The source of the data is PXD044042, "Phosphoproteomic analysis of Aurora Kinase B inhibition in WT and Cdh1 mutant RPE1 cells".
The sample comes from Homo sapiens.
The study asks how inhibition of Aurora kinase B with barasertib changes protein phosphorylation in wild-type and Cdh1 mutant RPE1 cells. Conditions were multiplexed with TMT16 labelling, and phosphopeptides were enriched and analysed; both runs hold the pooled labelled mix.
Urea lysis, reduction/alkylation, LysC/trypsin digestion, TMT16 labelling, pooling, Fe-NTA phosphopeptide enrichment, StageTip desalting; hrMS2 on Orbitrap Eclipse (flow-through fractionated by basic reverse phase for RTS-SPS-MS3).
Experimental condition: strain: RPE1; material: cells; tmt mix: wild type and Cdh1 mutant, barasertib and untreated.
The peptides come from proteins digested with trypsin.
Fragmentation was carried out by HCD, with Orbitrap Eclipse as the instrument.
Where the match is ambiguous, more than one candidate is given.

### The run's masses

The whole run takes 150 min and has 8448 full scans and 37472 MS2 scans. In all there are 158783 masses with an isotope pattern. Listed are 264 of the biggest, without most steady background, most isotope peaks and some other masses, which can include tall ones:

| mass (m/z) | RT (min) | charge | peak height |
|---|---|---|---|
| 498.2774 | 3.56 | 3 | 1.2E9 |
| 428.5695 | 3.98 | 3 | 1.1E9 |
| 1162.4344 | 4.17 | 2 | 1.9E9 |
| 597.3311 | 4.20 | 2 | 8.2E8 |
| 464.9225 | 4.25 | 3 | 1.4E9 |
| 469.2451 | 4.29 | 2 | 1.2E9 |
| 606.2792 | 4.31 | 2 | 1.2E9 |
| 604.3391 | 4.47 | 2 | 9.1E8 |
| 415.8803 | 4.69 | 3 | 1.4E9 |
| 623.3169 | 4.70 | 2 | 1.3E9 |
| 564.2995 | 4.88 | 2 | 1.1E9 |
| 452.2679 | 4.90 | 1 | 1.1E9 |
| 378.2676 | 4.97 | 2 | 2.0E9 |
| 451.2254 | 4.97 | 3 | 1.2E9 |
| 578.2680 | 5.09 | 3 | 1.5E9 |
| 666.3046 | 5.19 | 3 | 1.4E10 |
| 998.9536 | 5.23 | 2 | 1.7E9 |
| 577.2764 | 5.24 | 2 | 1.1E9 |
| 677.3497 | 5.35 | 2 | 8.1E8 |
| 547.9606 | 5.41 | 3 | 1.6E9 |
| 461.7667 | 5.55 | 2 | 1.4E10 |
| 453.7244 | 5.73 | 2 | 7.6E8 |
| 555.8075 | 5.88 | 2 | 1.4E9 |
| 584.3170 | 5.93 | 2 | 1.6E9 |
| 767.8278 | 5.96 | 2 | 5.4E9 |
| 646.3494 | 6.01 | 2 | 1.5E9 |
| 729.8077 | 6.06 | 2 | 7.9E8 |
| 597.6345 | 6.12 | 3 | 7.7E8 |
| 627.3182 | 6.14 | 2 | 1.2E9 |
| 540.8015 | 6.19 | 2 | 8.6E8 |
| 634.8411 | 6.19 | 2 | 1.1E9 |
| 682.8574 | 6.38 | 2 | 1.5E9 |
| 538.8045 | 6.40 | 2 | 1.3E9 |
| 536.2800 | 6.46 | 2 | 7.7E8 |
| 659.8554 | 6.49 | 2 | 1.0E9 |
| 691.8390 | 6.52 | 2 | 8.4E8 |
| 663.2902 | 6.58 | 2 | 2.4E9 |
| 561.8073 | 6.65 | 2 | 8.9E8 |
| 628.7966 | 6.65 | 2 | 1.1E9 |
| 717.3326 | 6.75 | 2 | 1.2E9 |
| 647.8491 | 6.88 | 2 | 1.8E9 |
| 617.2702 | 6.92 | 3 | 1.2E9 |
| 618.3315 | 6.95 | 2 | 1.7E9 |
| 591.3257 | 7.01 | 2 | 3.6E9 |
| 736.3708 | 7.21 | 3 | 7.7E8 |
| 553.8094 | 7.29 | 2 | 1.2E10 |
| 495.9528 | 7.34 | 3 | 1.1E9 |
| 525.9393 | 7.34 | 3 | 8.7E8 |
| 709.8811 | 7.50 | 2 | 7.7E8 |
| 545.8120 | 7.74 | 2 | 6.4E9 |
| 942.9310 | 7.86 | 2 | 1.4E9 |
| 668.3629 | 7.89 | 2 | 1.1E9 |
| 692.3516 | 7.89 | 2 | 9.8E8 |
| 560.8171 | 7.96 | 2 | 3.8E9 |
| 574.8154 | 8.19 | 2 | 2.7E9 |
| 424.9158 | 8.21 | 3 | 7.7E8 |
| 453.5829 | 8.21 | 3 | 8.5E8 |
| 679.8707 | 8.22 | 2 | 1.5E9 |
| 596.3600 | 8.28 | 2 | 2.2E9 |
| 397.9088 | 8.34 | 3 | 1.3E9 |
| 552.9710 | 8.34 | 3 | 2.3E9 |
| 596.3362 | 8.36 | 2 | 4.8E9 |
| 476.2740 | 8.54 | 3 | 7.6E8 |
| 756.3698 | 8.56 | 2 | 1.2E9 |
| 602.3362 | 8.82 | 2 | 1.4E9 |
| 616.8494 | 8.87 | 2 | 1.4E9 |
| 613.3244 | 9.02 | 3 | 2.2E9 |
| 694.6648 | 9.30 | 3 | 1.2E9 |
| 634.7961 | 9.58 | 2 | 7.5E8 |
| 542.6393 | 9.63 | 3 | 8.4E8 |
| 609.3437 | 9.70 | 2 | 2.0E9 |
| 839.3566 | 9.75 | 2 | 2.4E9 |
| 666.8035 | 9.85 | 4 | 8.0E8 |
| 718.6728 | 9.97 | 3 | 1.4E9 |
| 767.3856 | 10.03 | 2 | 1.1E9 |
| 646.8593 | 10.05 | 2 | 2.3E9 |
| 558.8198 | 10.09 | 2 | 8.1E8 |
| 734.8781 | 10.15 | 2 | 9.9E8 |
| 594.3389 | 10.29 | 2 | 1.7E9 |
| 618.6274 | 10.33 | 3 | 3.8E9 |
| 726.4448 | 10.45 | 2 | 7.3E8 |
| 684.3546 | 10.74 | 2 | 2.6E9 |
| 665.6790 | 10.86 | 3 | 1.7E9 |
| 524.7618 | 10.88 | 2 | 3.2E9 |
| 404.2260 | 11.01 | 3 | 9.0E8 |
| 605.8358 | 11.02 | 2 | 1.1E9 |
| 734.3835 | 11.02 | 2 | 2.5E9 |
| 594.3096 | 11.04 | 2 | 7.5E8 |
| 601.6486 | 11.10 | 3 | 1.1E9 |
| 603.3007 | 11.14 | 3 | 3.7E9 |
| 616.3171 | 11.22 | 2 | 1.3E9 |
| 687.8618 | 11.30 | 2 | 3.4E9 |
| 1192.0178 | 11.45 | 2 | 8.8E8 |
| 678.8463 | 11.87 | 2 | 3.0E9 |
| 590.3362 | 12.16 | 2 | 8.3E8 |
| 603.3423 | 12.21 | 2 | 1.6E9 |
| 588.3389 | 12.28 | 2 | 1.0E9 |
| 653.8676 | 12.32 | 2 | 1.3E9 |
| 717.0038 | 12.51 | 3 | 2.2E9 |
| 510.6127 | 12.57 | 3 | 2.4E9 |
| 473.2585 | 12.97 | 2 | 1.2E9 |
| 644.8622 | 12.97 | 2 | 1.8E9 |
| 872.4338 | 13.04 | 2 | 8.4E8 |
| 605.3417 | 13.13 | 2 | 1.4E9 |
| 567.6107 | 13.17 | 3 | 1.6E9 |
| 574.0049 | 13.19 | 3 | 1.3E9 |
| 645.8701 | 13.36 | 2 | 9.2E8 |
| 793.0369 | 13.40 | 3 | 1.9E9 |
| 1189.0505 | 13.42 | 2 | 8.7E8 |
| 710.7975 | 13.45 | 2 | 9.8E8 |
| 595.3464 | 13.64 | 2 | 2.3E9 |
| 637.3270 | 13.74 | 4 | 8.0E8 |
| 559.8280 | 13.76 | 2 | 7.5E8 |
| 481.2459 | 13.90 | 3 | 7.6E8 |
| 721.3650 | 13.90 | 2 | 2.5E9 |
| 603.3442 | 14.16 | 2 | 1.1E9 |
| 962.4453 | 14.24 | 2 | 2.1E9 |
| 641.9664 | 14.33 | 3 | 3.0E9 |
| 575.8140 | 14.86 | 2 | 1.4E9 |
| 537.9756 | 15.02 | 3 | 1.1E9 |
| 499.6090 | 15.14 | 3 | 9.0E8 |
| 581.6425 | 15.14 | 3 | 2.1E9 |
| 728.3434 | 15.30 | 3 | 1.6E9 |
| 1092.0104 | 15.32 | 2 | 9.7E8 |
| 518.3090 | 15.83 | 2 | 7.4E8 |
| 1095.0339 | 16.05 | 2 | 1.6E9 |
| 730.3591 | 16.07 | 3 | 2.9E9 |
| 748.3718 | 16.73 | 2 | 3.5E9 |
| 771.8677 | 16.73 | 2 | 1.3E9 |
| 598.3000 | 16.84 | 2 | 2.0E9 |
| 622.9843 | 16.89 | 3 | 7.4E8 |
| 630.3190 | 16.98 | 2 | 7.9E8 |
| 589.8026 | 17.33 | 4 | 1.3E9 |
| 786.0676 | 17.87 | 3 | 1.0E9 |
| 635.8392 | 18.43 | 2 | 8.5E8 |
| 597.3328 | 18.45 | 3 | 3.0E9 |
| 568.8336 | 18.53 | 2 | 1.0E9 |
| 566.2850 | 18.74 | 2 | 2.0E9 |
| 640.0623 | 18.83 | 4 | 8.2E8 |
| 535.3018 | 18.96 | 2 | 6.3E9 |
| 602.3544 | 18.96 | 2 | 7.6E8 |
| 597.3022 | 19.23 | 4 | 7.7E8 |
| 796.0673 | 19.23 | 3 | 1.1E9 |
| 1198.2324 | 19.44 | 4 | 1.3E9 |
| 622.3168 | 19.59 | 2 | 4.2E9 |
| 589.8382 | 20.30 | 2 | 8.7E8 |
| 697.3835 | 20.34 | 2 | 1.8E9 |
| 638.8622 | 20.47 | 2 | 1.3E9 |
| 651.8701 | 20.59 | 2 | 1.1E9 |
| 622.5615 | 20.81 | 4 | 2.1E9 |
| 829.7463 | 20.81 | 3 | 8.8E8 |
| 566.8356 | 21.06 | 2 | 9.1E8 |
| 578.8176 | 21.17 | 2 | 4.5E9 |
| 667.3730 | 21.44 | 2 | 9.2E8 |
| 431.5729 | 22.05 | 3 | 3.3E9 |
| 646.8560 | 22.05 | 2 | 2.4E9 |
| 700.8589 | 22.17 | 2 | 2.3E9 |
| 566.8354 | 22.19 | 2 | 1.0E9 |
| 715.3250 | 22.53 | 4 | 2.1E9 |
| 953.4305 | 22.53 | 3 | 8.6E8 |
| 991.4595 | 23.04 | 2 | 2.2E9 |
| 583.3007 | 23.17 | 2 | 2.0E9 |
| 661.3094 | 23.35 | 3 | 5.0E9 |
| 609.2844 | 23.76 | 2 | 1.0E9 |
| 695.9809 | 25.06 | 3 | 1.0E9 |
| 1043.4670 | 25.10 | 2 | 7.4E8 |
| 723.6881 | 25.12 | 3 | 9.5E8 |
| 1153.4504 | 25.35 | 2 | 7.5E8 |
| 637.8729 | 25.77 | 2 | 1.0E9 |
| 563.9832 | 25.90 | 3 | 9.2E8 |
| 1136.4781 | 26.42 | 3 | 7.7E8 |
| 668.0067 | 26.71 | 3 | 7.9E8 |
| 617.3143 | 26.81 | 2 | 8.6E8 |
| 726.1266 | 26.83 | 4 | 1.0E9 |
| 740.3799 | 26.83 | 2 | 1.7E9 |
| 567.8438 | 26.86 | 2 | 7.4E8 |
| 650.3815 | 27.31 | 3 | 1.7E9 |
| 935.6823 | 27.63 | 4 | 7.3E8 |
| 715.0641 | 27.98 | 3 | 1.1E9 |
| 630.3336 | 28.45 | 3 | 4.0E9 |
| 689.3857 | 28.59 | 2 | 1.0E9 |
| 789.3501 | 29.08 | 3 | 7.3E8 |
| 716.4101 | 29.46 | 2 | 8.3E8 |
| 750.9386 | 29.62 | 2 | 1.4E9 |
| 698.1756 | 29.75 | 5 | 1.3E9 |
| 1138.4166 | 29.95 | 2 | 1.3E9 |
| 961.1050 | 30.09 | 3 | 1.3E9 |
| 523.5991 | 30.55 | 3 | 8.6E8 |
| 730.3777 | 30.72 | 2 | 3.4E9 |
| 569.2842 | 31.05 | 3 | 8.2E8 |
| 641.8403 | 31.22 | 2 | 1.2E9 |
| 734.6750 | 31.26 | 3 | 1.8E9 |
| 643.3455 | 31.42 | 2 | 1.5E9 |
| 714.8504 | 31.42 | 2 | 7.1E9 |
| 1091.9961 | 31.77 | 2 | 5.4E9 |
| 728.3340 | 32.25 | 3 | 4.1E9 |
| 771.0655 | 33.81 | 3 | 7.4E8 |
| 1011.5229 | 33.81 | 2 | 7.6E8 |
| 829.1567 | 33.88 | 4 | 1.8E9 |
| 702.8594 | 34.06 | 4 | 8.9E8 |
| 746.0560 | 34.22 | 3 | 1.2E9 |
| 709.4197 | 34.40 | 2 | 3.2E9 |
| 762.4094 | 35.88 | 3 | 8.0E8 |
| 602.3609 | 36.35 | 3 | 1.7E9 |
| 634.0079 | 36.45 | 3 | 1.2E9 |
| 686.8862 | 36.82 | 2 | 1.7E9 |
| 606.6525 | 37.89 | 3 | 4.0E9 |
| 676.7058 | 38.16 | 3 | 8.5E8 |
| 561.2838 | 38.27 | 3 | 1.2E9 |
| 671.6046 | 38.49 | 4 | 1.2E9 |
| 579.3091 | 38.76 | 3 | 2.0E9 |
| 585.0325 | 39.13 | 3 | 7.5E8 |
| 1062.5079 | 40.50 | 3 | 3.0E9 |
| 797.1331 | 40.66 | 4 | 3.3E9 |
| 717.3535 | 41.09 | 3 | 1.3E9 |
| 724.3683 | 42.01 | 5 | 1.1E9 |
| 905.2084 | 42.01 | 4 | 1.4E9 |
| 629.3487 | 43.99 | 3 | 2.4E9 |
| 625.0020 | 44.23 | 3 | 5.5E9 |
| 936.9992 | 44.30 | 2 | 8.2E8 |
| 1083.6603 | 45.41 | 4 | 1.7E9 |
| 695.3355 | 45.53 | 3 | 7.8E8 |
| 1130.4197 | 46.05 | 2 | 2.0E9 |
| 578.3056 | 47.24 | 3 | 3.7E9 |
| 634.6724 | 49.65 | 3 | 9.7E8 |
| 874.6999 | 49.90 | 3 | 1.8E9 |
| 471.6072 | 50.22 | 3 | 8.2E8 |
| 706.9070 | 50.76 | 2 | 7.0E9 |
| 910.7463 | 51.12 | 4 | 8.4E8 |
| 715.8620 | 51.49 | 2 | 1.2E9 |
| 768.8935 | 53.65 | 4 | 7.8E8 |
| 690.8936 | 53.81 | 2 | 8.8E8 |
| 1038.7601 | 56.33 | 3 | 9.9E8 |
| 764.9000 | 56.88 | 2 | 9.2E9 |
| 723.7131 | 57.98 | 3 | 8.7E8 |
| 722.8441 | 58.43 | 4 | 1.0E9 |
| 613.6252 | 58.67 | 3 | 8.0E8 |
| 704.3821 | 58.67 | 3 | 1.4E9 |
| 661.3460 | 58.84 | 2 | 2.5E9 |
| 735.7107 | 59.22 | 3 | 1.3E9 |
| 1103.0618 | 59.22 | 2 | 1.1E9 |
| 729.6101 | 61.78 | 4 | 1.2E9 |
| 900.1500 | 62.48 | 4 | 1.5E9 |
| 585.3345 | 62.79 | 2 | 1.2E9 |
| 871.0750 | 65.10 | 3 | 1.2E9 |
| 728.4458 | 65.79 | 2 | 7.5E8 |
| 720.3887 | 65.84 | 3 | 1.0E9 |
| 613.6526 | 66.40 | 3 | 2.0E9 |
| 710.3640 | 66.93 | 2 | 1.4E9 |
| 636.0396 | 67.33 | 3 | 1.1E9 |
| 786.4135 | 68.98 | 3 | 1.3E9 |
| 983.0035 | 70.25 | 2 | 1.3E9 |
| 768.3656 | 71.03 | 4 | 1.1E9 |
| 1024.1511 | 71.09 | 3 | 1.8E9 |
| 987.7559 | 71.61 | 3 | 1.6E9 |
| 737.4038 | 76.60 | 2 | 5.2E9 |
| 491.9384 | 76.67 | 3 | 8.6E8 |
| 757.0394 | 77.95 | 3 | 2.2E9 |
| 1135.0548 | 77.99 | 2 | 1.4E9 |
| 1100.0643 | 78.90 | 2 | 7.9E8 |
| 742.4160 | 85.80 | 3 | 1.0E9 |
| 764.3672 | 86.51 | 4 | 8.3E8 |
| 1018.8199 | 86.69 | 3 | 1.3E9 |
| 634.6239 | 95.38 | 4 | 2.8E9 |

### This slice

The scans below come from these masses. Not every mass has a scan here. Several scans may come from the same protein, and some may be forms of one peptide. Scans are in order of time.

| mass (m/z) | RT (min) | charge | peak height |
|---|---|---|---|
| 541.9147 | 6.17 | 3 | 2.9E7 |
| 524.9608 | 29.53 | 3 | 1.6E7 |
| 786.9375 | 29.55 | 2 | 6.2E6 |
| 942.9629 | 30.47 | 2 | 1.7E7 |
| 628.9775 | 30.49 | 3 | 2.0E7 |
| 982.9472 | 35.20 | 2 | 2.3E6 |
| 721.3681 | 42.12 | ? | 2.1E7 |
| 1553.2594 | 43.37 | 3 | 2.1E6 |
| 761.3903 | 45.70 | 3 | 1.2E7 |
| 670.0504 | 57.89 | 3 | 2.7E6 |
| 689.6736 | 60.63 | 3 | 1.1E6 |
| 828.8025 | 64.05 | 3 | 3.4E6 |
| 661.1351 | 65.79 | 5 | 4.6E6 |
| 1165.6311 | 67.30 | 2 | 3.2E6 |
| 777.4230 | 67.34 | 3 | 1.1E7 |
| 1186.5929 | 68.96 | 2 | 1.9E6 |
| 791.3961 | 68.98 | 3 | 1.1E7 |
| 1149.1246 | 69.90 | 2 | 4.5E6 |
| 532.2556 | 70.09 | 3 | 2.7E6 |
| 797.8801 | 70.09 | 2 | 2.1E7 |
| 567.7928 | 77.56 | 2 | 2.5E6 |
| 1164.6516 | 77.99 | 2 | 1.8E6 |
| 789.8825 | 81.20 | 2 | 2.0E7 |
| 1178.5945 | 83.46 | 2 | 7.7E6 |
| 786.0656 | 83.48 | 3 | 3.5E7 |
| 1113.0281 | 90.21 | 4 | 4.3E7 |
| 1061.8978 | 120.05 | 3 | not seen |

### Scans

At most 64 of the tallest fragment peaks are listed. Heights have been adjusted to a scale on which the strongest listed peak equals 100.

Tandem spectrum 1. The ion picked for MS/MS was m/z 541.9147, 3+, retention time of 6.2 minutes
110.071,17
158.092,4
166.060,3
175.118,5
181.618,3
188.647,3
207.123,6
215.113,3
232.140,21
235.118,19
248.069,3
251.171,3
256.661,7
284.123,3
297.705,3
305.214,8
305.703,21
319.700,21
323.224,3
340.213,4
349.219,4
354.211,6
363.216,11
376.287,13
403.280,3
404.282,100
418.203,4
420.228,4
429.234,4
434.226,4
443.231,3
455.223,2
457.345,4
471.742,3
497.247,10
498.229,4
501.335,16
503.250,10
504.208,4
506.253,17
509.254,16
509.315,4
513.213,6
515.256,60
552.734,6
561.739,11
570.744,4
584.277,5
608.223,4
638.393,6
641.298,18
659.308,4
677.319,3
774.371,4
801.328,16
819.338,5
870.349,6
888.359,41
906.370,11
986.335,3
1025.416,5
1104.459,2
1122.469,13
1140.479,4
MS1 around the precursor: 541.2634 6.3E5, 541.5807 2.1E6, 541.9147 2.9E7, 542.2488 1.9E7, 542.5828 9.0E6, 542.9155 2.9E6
Candidate: (tmtpro)-VPHSC(cam)GS(ph)PGEGR, probability 98%
Marked peaks: [(110.07, "Imm-H"), (158.09, "y1-NH3"), (175.12, "y1"), (207.12, "internal PH-CO"), (215.11, "y2-NH3"), (232.14, "y2"), (235.12, "internal PH"), (248.07, "internal SC(cam)"), (284.12, "internal PGE"), (305.21, "intact tag"), (319.70, "b3++"), (354.21, "b4-H2O++"), (363.22, "b4++"), (376.29, "a1"), (404.28, "b1"), (418.20, "y4"), (434.23, "b5-H2O++"), (443.23, "b5++"), (471.74, "b6++"), (497.25, "y5-H2O"), (498.23, "y5-NH3"), (501.34, "b2"), (506.25, "b7-H3PO4++"), (509.25, "parent-H3PO4+++"), (513.21, "y10-H3PO4++"), (515.26, "y5"), (561.74, "y11-H3PO4++"), (584.28, "y6-H3PO4"), (638.39, "b3"), (641.30, "y7-H3PO4"), (801.33, "y8-H3PO4"), (888.36, "y9-H3PO4"), (986.34, "y9"), (1025.42, "y10-H3PO4"), (1122.47, "y11-H3PO4")]

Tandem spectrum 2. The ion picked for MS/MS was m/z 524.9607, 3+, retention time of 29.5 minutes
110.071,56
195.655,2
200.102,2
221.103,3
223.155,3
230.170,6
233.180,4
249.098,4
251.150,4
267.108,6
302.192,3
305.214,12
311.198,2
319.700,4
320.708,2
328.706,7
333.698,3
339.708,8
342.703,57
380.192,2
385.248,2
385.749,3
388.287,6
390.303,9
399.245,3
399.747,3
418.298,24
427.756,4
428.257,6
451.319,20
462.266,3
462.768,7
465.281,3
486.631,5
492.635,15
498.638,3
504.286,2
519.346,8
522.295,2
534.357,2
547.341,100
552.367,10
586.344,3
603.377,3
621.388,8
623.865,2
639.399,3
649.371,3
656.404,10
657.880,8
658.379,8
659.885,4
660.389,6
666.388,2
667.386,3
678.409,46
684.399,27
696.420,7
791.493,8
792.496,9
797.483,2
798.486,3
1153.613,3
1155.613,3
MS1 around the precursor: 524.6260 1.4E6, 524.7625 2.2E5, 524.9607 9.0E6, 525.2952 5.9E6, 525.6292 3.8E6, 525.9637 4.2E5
Candidate: (tmtpro)-IEHLGS(ph)TK(tmtpro), probability 99%
Marked peaks: [(110.07, "Imm-H"), (223.16, "internal HL-CO"), (249.10, "internal EH-H2O"), (251.15, "internal HL"), (267.11, "internal EH"), (305.21, "intact tag"), (311.20, "y3-H3PO4++"), (333.70, "b3-H2O++"), (339.71, "y4-H3PO4++"), (342.70, "b3++"), (380.19, "internal EHL"), (390.30, "a1"), (399.25, "b4++"), (418.30, "b1"), (427.76, "b5++"), (451.32, "y1"), (462.27, "b6-H3PO4++"), (519.35, "a2"), (534.36, "y2-H2O"), (547.34, "b2"), (552.37, "y2"), (621.39, "y3-H3PO4"), (656.40, "a3"), (666.39, "b3-H2O"), (678.41, "y4-H3PO4"), (684.40, "b3"), (791.49, "y5-H3PO4"), (797.48, "b4")]

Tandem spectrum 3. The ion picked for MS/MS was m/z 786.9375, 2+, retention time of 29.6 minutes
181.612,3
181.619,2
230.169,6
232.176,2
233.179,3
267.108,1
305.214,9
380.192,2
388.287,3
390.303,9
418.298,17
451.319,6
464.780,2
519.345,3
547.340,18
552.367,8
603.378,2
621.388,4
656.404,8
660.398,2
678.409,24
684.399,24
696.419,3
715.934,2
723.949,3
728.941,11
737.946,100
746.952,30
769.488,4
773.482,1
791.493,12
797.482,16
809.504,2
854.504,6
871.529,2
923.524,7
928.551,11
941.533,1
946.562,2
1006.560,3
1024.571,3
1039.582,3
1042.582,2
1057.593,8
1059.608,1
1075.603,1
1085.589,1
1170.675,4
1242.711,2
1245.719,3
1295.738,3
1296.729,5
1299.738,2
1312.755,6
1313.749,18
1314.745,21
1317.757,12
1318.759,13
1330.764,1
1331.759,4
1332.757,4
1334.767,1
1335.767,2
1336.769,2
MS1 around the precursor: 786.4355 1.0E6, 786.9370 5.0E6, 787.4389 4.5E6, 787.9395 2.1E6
Same neutral mass as scan 2, at another charge and at about the same time. The peaks in common include that scan's b1, b2, b3, b4, y1 and y2.
Candidate: (tmtpro)-IEHLGS(ph)TK(tmtpro), probability 98%
Marked peaks: [(267.11, "internal EH"), (305.21, "intact tag"), (380.19, "internal EHL"), (390.30, "a1"), (418.30, "b1"), (451.32, "y1"), (464.78, "y6-H3PO4++"), (519.35, "a2"), (547.34, "b2"), (552.37, "y2"), (621.39, "y3-H3PO4"), (656.40, "a3"), (678.41, "y4-H3PO4"), (684.40, "b3"), (737.95, "parent-H3PO4++"), (769.49, "a4"), (791.49, "y5-H3PO4"), (797.48, "b4"), (854.50, "b5"), (923.52, "b6-H3PO4"), (928.55, "y6-H3PO4"), (1024.57, "b7-H3PO4"), (1057.59, "y7-H3PO4")]

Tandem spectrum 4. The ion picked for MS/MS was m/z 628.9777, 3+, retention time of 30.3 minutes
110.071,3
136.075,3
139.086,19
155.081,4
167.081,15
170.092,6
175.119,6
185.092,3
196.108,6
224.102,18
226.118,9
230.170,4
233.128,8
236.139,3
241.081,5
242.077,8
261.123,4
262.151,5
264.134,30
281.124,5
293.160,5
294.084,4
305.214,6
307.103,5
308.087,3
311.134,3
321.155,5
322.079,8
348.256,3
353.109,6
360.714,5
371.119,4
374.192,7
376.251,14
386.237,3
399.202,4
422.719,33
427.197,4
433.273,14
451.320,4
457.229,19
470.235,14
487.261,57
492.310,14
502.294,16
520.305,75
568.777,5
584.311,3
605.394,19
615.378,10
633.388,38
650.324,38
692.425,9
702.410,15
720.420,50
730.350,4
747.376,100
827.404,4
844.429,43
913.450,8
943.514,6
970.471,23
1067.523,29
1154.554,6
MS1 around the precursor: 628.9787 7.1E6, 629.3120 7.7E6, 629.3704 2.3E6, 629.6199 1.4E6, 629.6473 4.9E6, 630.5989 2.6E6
Candidate: (tmtpro)-AGSISPGS(ph)PPYPQSR, probability 99%
Marked peaks: [(136.08, "Imm-Y"), (155.08, "internal PG"), (167.08, "internal SP-H2O"), (175.12, "y1"), (185.09, "internal SP"), (226.12, "internal PQ"), (233.13, "internal PY-CO"), (261.12, "internal PY"), (262.15, "y2"), (305.21, "intact tag"), (322.08, "internal PGS(ph)"), (348.26, "a1"), (374.19, "y6++"), (376.25, "b1"), (422.72, "y7++"), (433.27, "b2"), (457.23, "y8-H3PO4++"), (470.24, "y4-NH3"), (487.26, "y4"), (492.31, "a3"), (502.29, "b3-H2O"), (520.31, "b3"), (605.39, "a4"), (615.38, "b4-H2O"), (633.39, "b4"), (650.32, "y5"), (692.43, "a5"), (702.41, "b5-H2O"), (720.42, "b5"), (730.35, "y6-NH3"), (747.38, "y6"), (827.40, "y7-NH3"), (844.43, "y7"), (913.45, "y8-H3PO4"), (943.51, "b8-H3PO4"), (970.47, "y9-H3PO4"), (1067.52, "y10-H3PO4"), (1154.55, "y11-H3PO4")]

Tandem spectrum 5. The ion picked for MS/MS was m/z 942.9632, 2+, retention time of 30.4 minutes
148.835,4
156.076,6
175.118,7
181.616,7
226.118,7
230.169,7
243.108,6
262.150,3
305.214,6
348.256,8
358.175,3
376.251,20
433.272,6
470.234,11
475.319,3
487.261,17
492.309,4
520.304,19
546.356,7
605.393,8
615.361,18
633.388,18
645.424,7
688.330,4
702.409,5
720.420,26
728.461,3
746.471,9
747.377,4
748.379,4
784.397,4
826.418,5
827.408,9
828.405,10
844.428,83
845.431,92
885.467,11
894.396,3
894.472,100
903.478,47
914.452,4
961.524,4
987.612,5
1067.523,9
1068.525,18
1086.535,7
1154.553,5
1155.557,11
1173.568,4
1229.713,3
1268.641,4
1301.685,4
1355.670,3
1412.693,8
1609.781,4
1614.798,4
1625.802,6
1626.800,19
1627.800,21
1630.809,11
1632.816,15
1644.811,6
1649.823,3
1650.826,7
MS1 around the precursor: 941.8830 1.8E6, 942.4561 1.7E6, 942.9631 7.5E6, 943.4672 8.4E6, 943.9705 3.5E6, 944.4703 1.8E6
The same neutral mass as scan 4, in a different charge state and at about the same time. Shared peaks include scan 4's b3, b4, b5, y1, y2, y4, y6 and y7.
Candidate: (tmtpro)-AGSISPGS(ph)PPYPQSR, probability 99%
Marked peaks: [(175.12, "y1"), (262.15, "y2"), (305.21, "intact tag"), (348.26, "a1"), (358.18, "internal PPY"), (376.25, "b1"), (433.27, "b2"), (470.23, "y4-NH3"), (487.26, "y4"), (492.31, "a3"), (520.30, "b3"), (605.39, "a4"), (633.39, "b4"), (702.41, "b5-H2O"), (720.42, "b5"), (747.38, "y6"), (826.42, "y7-H2O"), (827.41, "y7-NH3"), (828.41, "y7-NH3 iso1"), (844.43, "y7"), (1067.52, "y10-H3PO4"), (1154.55, "y11-H3PO4")]

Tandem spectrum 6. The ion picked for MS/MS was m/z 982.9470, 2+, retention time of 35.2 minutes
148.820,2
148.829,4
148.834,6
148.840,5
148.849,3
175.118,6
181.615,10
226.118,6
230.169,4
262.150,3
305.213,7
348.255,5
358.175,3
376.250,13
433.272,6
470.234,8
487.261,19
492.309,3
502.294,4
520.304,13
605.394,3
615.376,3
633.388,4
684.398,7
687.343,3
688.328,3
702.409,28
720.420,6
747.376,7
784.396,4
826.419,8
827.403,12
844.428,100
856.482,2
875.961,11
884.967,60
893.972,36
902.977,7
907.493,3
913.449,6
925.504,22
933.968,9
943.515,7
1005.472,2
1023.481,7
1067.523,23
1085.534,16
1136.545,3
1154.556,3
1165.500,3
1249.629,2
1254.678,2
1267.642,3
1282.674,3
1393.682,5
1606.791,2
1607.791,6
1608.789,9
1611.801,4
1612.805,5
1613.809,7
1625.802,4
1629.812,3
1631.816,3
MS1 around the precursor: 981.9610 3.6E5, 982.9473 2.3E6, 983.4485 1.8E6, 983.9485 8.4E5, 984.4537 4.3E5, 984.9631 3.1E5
Relative to scan 5, this peptide measures about 79.97 Da heavier. The peaks in common include that scan's b2, b3, b4, y1, y2, y4, y6 and y7.
Candidate: (tmtpro)-AGSIS(ph)PGS(ph)PPYPQSR, probability 95%
Marked peaks: [(175.12, "y1"), (226.12, "internal PQ"), (262.15, "y2"), (305.21, "intact tag"), (348.26, "a1"), (358.18, "internal PPY"), (376.25, "b1"), (433.27, "b2"), (470.23, "y4-NH3"), (487.26, "y4"), (492.31, "a3"), (502.29, "b3-H2O"), (520.30, "b3"), (605.39, "a4"), (615.38, "b4-H2O"), (633.39, "b4"), (702.41, "b5-H3PO4"), (747.38, "y6"), (826.42, "y7-H2O"), (827.40, "y7-NH3"), (844.43, "y7"), (856.48, "b7-H3PO4"), (913.45, "y8-H3PO4"), (1023.48, "b8-H3PO4"), (1067.52, "y10-H3PO4"), (1165.50, "y10")]

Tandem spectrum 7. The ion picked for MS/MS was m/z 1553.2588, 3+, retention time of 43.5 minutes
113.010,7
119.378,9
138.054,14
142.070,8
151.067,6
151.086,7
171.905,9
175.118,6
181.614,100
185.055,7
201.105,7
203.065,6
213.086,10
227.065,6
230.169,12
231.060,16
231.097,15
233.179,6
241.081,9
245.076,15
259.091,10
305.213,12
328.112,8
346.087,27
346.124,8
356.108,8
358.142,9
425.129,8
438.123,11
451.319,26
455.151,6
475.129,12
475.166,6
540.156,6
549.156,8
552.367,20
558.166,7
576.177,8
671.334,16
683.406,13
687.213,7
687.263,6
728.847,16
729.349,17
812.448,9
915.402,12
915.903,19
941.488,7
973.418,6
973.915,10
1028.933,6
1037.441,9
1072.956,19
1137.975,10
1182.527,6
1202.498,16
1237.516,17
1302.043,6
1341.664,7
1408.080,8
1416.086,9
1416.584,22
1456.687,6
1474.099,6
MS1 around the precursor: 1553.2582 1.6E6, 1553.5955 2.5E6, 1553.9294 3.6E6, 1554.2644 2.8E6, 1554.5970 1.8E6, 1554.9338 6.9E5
Candidate: DDDETEEDNNQDEYDPMEAEEAEDEEDDRDEEEMTK(tmtpro), probability 90%
Marked peaks: [(203.07, "a2"), (231.06, "b2"), (305.21, "intact tag"), (328.11, "internal DET-H2O"), (346.09, "b3"), (346.12, "internal DET"), (358.14, "internal PME"), (451.32, "y1"), (475.13, "b4"), (475.17, "internal DETE"), (552.37, "y2"), (558.17, "b5-H2O"), (576.18, "b5"), (671.33, "y8++"), (683.41, "y3"), (687.21, "b6-H2O"), (687.26, "internal PMEAEE"), (728.85, "y9++"), (729.35, "y9++ iso1"), (812.45, "y4"), (915.40, "y12++"), (915.90, "y12++ iso1"), (941.49, "y5"), (1028.93, "y14-NH3++"), (1037.44, "y14++"), (1072.96, "y15++"), (1237.52, "y18++"), (1302.04, "y19++"), (1341.66, "y8"), (1416.09, "y21++"), (1416.58, "y21++ iso1"), (1456.69, "y9")]

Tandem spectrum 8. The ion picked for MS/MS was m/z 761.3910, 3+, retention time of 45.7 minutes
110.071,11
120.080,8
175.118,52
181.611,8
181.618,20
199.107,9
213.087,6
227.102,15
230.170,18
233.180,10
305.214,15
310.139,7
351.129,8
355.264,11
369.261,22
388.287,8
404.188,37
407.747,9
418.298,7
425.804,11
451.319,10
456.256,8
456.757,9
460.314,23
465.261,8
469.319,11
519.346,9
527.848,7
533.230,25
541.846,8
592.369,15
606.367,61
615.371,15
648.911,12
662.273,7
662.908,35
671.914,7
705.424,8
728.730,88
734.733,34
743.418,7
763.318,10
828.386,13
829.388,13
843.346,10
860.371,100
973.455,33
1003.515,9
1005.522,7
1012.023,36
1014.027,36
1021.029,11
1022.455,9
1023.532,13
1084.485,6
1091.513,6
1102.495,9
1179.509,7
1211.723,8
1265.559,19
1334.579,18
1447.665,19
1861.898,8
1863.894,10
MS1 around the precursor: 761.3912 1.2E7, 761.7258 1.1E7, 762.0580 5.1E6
Candidate: (tmtpro)-K(tmtpro)LS(ph)YEIPTEEGGDR, probability 99%
Marked peaks: [(175.12, "y1"), (199.11, "internal PT"), (305.21, "intact tag"), (369.26, "b1++"), (404.19, "y4"), (425.80, "b2++"), (460.31, "b3-H3PO4++"), (533.23, "y5"), (541.85, "b4-H3PO4++"), (606.37, "b5-H3PO4++"), (662.27, "y6"), (662.91, "b6-H3PO4++"), (728.73, "parent-H3PO4+++"), (763.32, "y7"), (843.35, "y8-NH3"), (860.37, "y8"), (973.46, "y9"), (1084.49, "y10-H2O"), (1102.50, "y10"), (1211.72, "b5-H3PO4"), (1265.56, "y11"), (1334.58, "y12-H3PO4"), (1447.67, "y13-H3PO4")]

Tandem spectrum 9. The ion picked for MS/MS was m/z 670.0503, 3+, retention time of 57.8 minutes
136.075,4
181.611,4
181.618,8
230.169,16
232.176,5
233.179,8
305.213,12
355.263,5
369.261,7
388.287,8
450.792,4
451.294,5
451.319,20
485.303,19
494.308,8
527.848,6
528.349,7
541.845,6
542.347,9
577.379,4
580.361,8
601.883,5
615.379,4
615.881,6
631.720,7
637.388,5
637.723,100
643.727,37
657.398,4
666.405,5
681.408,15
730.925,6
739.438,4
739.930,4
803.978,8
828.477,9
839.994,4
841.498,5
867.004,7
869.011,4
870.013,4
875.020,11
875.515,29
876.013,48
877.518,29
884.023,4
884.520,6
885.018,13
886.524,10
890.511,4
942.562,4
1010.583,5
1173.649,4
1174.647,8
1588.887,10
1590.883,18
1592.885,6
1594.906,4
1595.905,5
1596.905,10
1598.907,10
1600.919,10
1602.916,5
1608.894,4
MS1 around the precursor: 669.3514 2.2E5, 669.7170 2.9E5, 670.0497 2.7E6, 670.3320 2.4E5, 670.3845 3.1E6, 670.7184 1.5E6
Candidate: (tmtpro)-K(tmtpro)YS(ph)IFTEK(tmtpro), probability 99%
Marked peaks: [(136.08, "Imm-Y"), (305.21, "intact tag"), (369.26, "b1++"), (450.79, "b2++"), (451.32, "y1"), (485.30, "b3-H3PO4++"), (541.85, "b4-H3PO4++"), (580.36, "y2"), (615.38, "b5-H3PO4++"), (615.88, "b5-H3PO4++ iso1"), (637.39, "parent-H3PO4+++"), (681.41, "y3"), (828.48, "y4"), (1010.58, "y6-H3PO4"), (1173.65, "y7-H3PO4")]

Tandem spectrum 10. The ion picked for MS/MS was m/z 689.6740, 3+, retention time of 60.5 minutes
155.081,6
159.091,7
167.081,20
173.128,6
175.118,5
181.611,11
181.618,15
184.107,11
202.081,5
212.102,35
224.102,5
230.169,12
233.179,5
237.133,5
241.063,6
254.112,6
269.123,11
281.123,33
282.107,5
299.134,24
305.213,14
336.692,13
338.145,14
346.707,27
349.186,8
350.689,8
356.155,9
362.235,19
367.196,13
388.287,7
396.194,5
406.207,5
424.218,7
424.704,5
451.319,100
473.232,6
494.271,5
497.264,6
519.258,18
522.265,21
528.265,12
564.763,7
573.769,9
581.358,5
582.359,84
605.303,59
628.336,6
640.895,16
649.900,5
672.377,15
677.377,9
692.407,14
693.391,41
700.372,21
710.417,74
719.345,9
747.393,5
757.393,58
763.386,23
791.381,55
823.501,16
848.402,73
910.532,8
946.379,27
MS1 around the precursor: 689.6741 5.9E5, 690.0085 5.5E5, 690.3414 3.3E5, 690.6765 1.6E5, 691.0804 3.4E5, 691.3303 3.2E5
Candidate: (tmtpro)-GC(cam)T(ph)WGPNSIQMK(tmtpro), probability 99%
Marked peaks: [(155.08, "internal GP"), (159.09, "Imm-W"), (184.11, "internal PN-CO"), (202.08, "internal NS"), (212.10, "internal PN"), (269.12, "internal GPN"), (281.12, "internal PNS-H2O"), (299.13, "internal PNS"), (305.21, "intact tag"), (356.16, "internal GPNS"), (362.24, "b1"), (451.32, "y1"), (494.27, "a2"), (522.27, "b2"), (582.36, "y2"), (605.30, "b3-H3PO4"), (692.41, "y3-H2O"), (693.39, "y3-NH3"), (710.42, "y3"), (791.38, "b4-H3PO4"), (823.50, "y4"), (848.40, "b5-H3PO4"), (910.53, "y5"), (946.38, "b5")]

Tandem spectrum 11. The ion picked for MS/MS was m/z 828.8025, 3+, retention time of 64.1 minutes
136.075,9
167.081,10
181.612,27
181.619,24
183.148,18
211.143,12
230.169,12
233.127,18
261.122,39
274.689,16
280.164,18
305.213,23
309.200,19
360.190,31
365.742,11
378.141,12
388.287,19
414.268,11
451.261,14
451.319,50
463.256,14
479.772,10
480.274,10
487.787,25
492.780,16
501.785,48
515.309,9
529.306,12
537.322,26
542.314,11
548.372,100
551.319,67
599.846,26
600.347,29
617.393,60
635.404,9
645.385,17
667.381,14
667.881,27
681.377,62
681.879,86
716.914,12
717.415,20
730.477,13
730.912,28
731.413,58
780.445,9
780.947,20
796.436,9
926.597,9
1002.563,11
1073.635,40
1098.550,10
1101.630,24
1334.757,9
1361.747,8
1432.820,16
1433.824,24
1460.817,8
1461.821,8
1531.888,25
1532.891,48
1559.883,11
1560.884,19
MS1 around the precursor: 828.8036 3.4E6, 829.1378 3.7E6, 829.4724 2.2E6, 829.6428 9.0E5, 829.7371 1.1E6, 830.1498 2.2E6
Candidate: (tmtpro)-RSPQQTVPYVVPLS(ph)PK(tmtpro), probability 99%
Marked peaks: [(136.08, "Imm-Y"), (183.15, "internal PL-CO"), (211.14, "internal PL"), (233.13, "internal PY-CO"), (261.12, "internal PY"), (274.69, "y2++"), (305.21, "intact tag"), (309.20, "y3-H3PO4++"), (360.19, "internal VPY"), (365.74, "y4-H3PO4++"), (378.14, "internal PLS(ph)"), (414.27, "y5-H3PO4++"), (451.26, "b5++"), (451.32, "y1"), (463.26, "y5++"), (492.78, "b6-H2O++"), (501.79, "b6++"), (542.31, "b7-H2O++"), (548.37, "y2"), (551.32, "b7++"), (599.85, "b8++"), (600.35, "b8++ iso1"), (617.39, "y3-H3PO4"), (681.38, "b9++"), (681.88, "b9++ iso1"), (730.48, "y4-H3PO4"), (730.91, "b10++"), (780.45, "b11++"), (926.60, "y6-H3PO4"), (1002.56, "b6"), (1073.64, "a7"), (1101.63, "b7"), (1361.75, "b9"), (1432.82, "a10"), (1433.82, "a10 iso1"), (1460.82, "b10"), (1461.82, "b10 iso1"), (1531.89, "a11"), (1559.88, "b11"), (1560.88, "b11 iso1")]

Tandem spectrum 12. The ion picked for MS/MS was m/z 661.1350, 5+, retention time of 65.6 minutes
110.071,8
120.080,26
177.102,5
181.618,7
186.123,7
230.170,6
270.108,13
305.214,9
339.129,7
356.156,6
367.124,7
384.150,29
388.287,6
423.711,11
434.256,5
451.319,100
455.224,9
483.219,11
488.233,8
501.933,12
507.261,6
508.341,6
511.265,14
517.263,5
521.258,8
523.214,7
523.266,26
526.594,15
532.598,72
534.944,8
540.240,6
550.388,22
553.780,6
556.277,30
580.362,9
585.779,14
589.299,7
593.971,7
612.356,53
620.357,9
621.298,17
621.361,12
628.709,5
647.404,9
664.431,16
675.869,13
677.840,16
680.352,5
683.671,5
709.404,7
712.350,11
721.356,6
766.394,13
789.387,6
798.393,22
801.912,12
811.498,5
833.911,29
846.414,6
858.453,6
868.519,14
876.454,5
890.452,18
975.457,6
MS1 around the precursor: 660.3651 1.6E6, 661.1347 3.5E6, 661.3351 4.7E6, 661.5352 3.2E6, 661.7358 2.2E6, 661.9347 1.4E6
Candidate: no confident match

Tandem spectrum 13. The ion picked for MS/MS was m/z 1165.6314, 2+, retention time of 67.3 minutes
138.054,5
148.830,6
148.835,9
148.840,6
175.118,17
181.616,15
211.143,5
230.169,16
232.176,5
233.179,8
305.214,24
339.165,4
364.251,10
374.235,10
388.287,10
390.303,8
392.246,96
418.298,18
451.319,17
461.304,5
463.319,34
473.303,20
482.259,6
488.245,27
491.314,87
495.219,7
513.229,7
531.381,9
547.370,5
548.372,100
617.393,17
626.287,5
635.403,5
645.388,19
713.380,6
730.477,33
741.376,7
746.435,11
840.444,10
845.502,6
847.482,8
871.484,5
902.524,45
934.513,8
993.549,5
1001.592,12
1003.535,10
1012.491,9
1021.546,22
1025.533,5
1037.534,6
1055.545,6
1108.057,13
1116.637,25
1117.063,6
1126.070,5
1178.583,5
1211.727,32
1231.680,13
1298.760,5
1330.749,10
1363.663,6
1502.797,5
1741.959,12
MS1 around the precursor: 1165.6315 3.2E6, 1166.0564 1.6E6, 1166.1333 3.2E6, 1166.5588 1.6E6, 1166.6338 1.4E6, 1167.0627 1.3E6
Candidate: (tmtpro)-SVPGTTSSPLVGDIS(ph)PK(tmtpro), probability 99%
Marked peaks: [(211.14, "internal PL"), (305.21, "intact tag"), (364.25, "a1"), (392.25, "b1"), (451.32, "y1"), (463.32, "a2"), (473.30, "b2-H2O"), (482.26, "internal PLVGD"), (491.31, "b2"), (548.37, "y2"), (617.39, "y3-H3PO4"), (645.39, "b4"), (730.48, "y4-H3PO4"), (746.44, "b5"), (845.50, "y5-H3PO4"), (847.48, "b6"), (871.48, "y15-H3PO4++"), (902.52, "y6-H3PO4"), (934.51, "b7"), (993.55, "a8"), (1001.59, "y7-H3PO4"), (1003.54, "b8-H2O"), (1021.55, "b8"), (1116.64, "parent-H3PO4++"), (1211.73, "y9-H3PO4"), (1231.68, "b10"), (1298.76, "y10-H3PO4"), (1330.75, "b11"), (1502.80, "b13"), (1741.96, "y15-H3PO4")]

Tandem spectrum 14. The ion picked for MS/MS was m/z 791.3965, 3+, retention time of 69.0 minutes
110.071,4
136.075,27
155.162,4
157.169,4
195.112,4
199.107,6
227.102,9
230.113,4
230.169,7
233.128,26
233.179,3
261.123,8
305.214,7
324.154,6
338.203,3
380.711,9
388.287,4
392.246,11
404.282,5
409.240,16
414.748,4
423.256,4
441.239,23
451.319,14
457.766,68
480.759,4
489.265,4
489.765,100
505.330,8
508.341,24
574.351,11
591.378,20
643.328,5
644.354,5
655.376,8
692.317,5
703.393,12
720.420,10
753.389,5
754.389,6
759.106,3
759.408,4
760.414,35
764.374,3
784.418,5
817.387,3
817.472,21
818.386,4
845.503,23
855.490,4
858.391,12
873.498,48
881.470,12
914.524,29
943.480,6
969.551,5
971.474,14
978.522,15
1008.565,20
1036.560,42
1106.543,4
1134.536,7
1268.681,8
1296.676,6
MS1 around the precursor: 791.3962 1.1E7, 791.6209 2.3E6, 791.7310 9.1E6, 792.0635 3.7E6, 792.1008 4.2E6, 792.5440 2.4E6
Candidate: (tmtpro)-SLS(ph)EGLYPYPPEM(ox)GK(tmtpro), probability 99%
Marked peaks: [(136.08, "Imm-Y"), (195.11, "internal PP"), (199.11, "internal PE-CO"), (227.10, "internal PE"), (233.13, "internal YP-CO"), (261.12, "internal YP"), (305.21, "intact tag"), (324.15, "internal PPE"), (392.25, "b1"), (409.24, "y5-CH4SO++"), (441.24, "y5++"), (451.32, "y1"), (457.77, "y6-CH4SO++"), (480.76, "y6-H2O++"), (489.77, "y6++"), (505.33, "b2"), (508.34, "y2"), (574.35, "b3-H3PO4"), (591.38, "y3-CH4SO"), (655.38, "y3"), (703.39, "b4-H3PO4"), (720.42, "y4-CH4SO"), (760.41, "b5-H3PO4"), (784.42, "y4"), (817.47, "y5-CH4SO"), (858.39, "b5"), (873.50, "b6-H3PO4"), (881.47, "y5"), (914.52, "y6-CH4SO"), (943.48, "a6"), (971.47, "b6"), (978.52, "y6"), (1036.56, "b7-H3PO4"), (1106.54, "a7"), (1134.54, "b7"), (1296.68, "b9-H3PO4")]

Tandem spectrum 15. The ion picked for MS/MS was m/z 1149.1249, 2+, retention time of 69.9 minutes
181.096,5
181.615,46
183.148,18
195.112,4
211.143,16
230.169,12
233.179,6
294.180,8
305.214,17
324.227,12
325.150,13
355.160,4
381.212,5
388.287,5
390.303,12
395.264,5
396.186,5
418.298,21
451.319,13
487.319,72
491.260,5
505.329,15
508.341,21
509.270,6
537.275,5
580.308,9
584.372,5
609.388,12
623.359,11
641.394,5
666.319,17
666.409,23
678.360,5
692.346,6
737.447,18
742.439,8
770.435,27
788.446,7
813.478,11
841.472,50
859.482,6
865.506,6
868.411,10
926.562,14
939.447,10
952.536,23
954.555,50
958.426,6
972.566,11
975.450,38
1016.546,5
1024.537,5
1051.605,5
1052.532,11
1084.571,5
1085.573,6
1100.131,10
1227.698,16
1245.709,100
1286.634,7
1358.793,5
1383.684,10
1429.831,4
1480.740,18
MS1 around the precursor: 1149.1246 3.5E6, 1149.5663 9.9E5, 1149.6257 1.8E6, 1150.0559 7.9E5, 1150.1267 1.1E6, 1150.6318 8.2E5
Candidate: (tmtpro)-LS(ph)PGEALPPVSQAGTGK(tmtpro), probability 99%
Marked peaks: [(183.15, "internal LP-CO"), (195.11, "internal PP"), (211.14, "internal LP"), (294.18, "internal PPV"), (305.21, "intact tag"), (355.16, "internal PGEA"), (381.21, "internal PPVS"), (390.30, "a1"), (418.30, "b1"), (451.32, "y1"), (487.32, "b2-H3PO4"), (508.34, "y2"), (509.27, "internal PPVSQ"), (580.31, "internal PPVSQA"), (584.37, "b3-H3PO4"), (609.39, "y3"), (623.36, "y10++"), (641.39, "b4-H3PO4"), (666.41, "y4"), (737.45, "y5"), (770.44, "b5-H3PO4"), (841.47, "b6-H3PO4"), (865.51, "y6"), (868.41, "b5"), (939.45, "b6"), (952.54, "y7"), (954.56, "b7-H3PO4"), (1024.54, "a7"), (1051.61, "y8"), (1052.53, "b7"), (1100.13, "parent-H3PO4++"), (1227.70, "y10-H2O"), (1245.71, "y10"), (1358.79, "y11"), (1429.83, "y12")]

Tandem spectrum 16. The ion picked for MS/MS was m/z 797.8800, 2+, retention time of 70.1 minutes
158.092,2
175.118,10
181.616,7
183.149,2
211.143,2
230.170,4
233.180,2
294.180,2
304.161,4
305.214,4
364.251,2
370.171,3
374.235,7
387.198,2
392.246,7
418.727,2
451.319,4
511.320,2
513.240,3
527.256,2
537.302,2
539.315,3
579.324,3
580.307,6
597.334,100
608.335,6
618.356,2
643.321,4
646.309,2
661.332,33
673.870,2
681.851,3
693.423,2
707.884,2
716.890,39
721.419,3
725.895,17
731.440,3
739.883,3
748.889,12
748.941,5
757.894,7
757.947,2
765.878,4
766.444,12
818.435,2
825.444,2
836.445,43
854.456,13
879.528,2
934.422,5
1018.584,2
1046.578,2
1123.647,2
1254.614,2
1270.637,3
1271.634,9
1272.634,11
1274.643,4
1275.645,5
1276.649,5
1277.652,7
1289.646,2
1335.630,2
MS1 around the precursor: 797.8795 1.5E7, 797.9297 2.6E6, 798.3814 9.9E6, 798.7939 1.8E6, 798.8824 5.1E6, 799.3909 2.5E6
Candidate: (tmtpro)-SFS(ph)LDPLM(ox)ER, probability 99%
Marked peaks: [(158.09, "y1-NH3"), (175.12, "y1"), (304.16, "y2"), (305.21, "intact tag"), (364.25, "a1"), (387.20, "y3-CH4SO"), (392.25, "b1"), (511.32, "a2"), (539.32, "b2"), (597.33, "y5-CH4SO"), (608.34, "b3-H3PO4"), (643.32, "y5-H2O"), (661.33, "y5"), (721.42, "b4-H3PO4"), (748.89, "parent-H3PO4++"), (765.88, "parent-CH4SO++"), (825.44, "y7-CH4SO"), (836.45, "b5-H3PO4"), (934.42, "b5"), (1046.58, "b7-H3PO4")]

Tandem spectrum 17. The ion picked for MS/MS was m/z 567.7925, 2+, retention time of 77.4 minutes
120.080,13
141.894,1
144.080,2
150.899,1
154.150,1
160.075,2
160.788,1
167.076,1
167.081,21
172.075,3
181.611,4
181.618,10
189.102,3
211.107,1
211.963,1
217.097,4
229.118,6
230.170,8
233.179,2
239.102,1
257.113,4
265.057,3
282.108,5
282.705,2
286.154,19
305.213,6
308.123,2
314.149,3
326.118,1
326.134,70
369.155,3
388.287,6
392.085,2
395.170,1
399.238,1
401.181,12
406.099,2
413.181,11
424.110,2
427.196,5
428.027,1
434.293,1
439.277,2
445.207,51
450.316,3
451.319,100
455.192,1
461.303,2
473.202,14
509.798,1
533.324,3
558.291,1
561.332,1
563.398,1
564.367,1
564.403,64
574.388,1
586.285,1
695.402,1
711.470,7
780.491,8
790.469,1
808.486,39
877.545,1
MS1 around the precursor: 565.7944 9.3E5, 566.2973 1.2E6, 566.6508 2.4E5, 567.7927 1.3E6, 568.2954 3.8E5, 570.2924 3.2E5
Candidate: unassigned

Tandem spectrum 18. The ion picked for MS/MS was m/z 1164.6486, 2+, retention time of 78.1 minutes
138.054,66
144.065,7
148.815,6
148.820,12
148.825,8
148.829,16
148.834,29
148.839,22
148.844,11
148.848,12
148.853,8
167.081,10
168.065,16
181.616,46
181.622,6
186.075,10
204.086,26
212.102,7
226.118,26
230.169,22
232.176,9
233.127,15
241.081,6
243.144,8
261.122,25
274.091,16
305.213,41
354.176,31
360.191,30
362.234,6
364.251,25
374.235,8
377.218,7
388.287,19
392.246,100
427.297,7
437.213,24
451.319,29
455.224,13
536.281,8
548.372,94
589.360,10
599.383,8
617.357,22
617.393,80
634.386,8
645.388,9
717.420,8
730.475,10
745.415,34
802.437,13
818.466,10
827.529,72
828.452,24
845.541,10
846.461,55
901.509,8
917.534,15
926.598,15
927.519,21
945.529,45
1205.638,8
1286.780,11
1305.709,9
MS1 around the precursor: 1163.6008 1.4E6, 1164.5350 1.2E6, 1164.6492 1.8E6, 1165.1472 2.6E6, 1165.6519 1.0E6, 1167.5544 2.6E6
Relative to scan 11, this peptide measures about 156.10 Da lighter. The peaks in common include that scan's y1 and y2. Moved by the same mass: that scan's b6 to 846.46 (b5 here), b7 to 945.53 (b6 here), b9 to 1205.64 (b8 here).
Candidate: (tmtpro)-SPQQTVPYVVPLS(ph)PK(tmtpro), probability 99%
Marked peaks: [(226.12, "internal PQ"), (233.13, "internal PY-CO"), (261.12, "internal PY"), (305.21, "intact tag"), (354.18, "internal PQQ"), (360.19, "internal VPY"), (364.25, "a1"), (392.25, "b1"), (451.32, "y1"), (455.22, "internal PQQT"), (548.37, "y2"), (589.36, "a3"), (617.36, "b3"), (617.39, "y3-H3PO4"), (717.42, "a4"), (730.48, "y4-H3PO4"), (745.42, "b4"), (818.47, "a5"), (827.53, "y5-H3PO4"), (828.45, "y4"), (846.46, "b5"), (917.53, "a6"), (926.60, "y6-H3PO4"), (927.52, "b6-H2O"), (945.53, "b6"), (1205.64, "b8")]

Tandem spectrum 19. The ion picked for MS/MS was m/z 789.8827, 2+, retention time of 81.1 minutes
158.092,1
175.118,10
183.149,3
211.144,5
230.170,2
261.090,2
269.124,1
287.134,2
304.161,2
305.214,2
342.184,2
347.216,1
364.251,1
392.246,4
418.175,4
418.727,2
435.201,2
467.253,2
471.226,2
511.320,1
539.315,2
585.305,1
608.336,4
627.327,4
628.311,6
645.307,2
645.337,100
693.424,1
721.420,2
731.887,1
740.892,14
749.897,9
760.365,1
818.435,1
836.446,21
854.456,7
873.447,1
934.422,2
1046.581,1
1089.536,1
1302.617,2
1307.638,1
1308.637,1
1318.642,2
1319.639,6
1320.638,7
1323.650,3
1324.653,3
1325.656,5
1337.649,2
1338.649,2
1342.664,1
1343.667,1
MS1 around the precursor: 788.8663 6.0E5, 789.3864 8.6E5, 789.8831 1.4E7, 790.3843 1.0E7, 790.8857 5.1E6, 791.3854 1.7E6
Compared with scan 16, the neutral mass is about 15.99 Da lighter. The peaks in common include scan 16's b1, b2, b5, y1 and y2. Shifted by that mass: that scan's y5 to 645.34.
Candidate: (tmtpro)-SFS(ph)LDPLMER, probability 99%
Marked peaks: [(158.09, "y1-NH3"), (175.12, "y1"), (183.15, "internal PL-CO"), (211.14, "internal PL"), (261.09, "internal ME"), (287.13, "y2-NH3"), (304.16, "y2"), (305.21, "intact tag"), (342.18, "internal PLM"), (364.25, "a1"), (392.25, "b1"), (418.18, "y3-NH3"), (435.20, "y3"), (471.23, "internal PLME"), (511.32, "a2"), (539.32, "b2"), (608.34, "b3-H3PO4"), (627.33, "y5-H2O"), (628.31, "y5-NH3"), (645.34, "y5"), (721.42, "b4-H3PO4"), (740.89, "parent-H3PO4++"), (760.37, "y6"), (836.45, "b5-H3PO4"), (873.45, "y7"), (934.42, "b5"), (1046.58, "b7-H3PO4"), (1089.54, "y9-H3PO4")]

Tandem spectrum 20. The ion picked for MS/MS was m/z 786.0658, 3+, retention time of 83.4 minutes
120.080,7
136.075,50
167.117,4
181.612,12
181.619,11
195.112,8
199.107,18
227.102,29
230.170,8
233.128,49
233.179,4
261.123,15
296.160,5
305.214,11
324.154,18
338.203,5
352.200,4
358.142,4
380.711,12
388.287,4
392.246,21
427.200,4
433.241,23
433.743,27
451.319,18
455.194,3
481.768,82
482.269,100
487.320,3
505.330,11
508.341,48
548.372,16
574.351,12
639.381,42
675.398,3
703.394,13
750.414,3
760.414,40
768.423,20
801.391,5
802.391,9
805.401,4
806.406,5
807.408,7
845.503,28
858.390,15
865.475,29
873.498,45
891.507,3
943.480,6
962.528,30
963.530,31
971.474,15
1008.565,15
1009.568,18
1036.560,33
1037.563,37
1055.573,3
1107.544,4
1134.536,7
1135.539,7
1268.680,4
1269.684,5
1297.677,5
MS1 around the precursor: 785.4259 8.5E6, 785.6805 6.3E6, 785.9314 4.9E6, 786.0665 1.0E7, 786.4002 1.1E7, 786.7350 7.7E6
Relative to scan 14, this peptide measures about 15.99 Da lighter. Shared peaks include scan 14's b1, b2, b5, b6, b7, y1 and y2. Moved by the same mass, divided by the ion's charge: that scan's y3 to 639.38, y4 to 768.42, y5 to 865.48, y5++ to 433.24, y6 to 962.53.
Candidate: (tmtpro)-SLS(ph)EGLYPYPPEMGK(tmtpro), probability 99%
Marked peaks: [(136.08, "Imm-Y"), (167.12, "internal PP-CO"), (195.11, "internal PP"), (199.11, "internal PE-CO"), (227.10, "internal PE"), (233.13, "internal YP-CO"), (261.12, "internal YP"), (305.21, "intact tag"), (324.15, "internal PPE"), (358.14, "internal PEM"), (392.25, "b1"), (433.24, "y5++"), (451.32, "y1"), (455.19, "internal PPEM"), (481.77, "y6++"), (487.32, "b2-H2O"), (505.33, "b2"), (508.34, "y2"), (574.35, "b3-H3PO4"), (639.38, "y3"), (703.39, "b4-H3PO4"), (750.41, "y4-H2O"), (760.41, "b5-H3PO4"), (768.42, "y4"), (858.39, "b5"), (865.48, "y5"), (873.50, "b6-H3PO4"), (943.48, "a6"), (962.53, "y6"), (963.53, "y6 iso1"), (971.47, "b6"), (1036.56, "b7-H3PO4"), (1037.56, "b7-H3PO4 iso1"), (1134.54, "b7"), (1135.54, "b7 iso1")]

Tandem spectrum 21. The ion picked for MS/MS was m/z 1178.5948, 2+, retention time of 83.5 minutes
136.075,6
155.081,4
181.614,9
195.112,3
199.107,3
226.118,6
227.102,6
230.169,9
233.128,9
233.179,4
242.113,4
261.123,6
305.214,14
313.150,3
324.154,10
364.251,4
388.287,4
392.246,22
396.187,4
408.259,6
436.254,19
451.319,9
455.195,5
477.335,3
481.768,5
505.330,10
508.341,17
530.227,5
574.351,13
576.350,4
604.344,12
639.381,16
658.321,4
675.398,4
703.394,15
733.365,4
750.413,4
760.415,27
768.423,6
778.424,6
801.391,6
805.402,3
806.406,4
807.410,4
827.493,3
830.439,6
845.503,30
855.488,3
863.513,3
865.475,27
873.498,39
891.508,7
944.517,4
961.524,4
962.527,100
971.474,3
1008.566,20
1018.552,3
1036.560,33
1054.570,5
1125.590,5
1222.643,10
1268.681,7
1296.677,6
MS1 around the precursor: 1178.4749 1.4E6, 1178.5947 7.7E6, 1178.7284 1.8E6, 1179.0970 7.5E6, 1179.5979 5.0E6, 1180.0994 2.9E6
The same neutral mass as scan 20, at another charge and at about the same time. The peaks in common include scan 20's b2, b6, y1, y2, y3, y4, y5 and y6.
Candidate: (tmtpro)-SLS(ph)EGLYPYPPEMGK(tmtpro), probability 99%
Marked peaks: [(136.08, "Imm-Y"), (195.11, "internal PP"), (199.11, "internal PE-CO"), (227.10, "internal PE"), (233.13, "internal YP-CO"), (261.12, "internal YP"), (305.21, "intact tag"), (324.15, "internal PPE"), (364.25, "a1"), (392.25, "b1"), (451.32, "y1"), (455.20, "internal PPEM"), (477.34, "a2"), (505.33, "b2"), (508.34, "y2"), (574.35, "b3-H3PO4"), (639.38, "y3"), (703.39, "b4-H3PO4"), (750.41, "y4-H2O"), (760.42, "b5-H3PO4"), (768.42, "y4"), (865.48, "y5"), (873.50, "b6-H3PO4"), (944.52, "y6-H2O"), (962.53, "y6"), (971.47, "b6"), (1036.56, "b7-H3PO4"), (1125.59, "y7"), (1222.64, "y8"), (1296.68, "b9-H3PO4")]

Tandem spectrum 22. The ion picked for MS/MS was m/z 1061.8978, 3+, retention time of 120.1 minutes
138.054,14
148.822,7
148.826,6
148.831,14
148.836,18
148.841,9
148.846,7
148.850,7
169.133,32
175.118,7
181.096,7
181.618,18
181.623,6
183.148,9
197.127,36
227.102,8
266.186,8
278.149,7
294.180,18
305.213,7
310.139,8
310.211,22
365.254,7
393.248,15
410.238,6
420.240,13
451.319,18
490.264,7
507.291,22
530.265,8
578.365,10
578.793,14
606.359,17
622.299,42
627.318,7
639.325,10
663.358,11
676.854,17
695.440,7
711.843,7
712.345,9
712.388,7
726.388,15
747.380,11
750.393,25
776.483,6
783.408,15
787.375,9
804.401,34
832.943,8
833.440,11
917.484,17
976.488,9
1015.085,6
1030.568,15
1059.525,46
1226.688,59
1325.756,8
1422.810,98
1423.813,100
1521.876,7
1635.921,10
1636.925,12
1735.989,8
Candidate: no peptide assigned

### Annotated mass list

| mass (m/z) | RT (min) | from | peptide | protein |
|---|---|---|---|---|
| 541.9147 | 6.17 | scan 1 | (tmtpro)-VPHSC(cam)GS(ph)PGEGR | TNS2 |
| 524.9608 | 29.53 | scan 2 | (tmtpro)-IEHLGS(ph)TK(tmtpro) | TNS2 |
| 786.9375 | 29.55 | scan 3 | (tmtpro)-IEHLGS(ph)TK(tmtpro) | TNS2 |
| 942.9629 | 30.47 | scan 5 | (tmtpro)-AGSISPGS(ph)PPYPQSR | TNS2 |
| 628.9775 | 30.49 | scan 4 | (tmtpro)-AGSISPGS(ph)PPYPQSR | TNS2 |
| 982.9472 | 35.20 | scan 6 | (tmtpro)-AGSIS(ph)PGS(ph)PPYPQSR | TNS2 |
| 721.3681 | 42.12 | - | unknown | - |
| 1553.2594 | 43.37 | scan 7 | DDDETEEDNNQDEYDPMEAEEAEDEEDDRDEEEMTK(tmtpro) | CCAR1 |
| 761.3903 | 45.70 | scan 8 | (tmtpro)-K(tmtpro)LS(ph)YEIPTEEGGDR | TNS2 |
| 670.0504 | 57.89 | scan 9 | (tmtpro)-K(tmtpro)YS(ph)IFTEK(tmtpro) | ATG4B |
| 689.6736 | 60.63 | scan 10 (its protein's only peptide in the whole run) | (tmtpro)-GC(cam)T(ph)WGPNSIQMK(tmtpro) | MAP3K21 (rests on one peptide) |
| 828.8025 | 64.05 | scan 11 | (tmtpro)-RSPQQTVPYVVPLS(ph)PK(tmtpro) | SCML2 |
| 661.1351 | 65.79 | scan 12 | unknown | - |
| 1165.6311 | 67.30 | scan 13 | (tmtpro)-SVPGTTSSPLVGDIS(ph)PK(tmtpro) | SCML2 |
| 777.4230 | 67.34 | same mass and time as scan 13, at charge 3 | (tmtpro)-SVPGTTSSPLVGDIS(ph)PK(tmtpro) | SCML2 |
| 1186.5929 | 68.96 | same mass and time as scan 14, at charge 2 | (tmtpro)-SLS(ph)EGLYPYPPEM(ox)GK(tmtpro) | TNS2 |
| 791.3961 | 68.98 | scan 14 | (tmtpro)-SLS(ph)EGLYPYPPEM(ox)GK(tmtpro) | TNS2 |
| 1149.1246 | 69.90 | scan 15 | (tmtpro)-LS(ph)PGEALPPVSQAGTGK(tmtpro) | TNS2 |
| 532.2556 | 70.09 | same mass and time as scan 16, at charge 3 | (tmtpro)-SFS(ph)LDPLM(ox)ER | TNS2 |
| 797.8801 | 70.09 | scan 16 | (tmtpro)-SFS(ph)LDPLM(ox)ER | TNS2 |
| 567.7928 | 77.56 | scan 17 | unknown | - |
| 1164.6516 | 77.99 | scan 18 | (tmtpro)-SPQQTVPYVVPLS(ph)PK(tmtpro) | SCML2 |
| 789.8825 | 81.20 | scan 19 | (tmtpro)-SFS(ph)LDPLMER | TNS2 |
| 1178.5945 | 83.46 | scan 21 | (tmtpro)-SLS(ph)EGLYPYPPEMGK(tmtpro) | TNS2 |
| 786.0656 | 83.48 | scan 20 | (tmtpro)-SLS(ph)EGLYPYPPEMGK(tmtpro) | TNS2 |
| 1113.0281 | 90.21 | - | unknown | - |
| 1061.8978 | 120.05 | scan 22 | unknown | - |

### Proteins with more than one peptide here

- Scans 1, 2, 3, 4, 5, 6, 8, 14, 15, 16, 19, 20 and 21: 7 peptides of Tensin-2 (TNS2, Q63HR2). These scans cover residues 97-104, 118-127, 646-660, 805-816, 828-856 and 940-956 of its 1409 residues.
- Scans 11, 13 and 18: 3 peptides of Sex comb on midleg-like protein 2 (SCML2, Q9UQR0). These scans cover residues 498-513 and 576-592 of its 700 residues.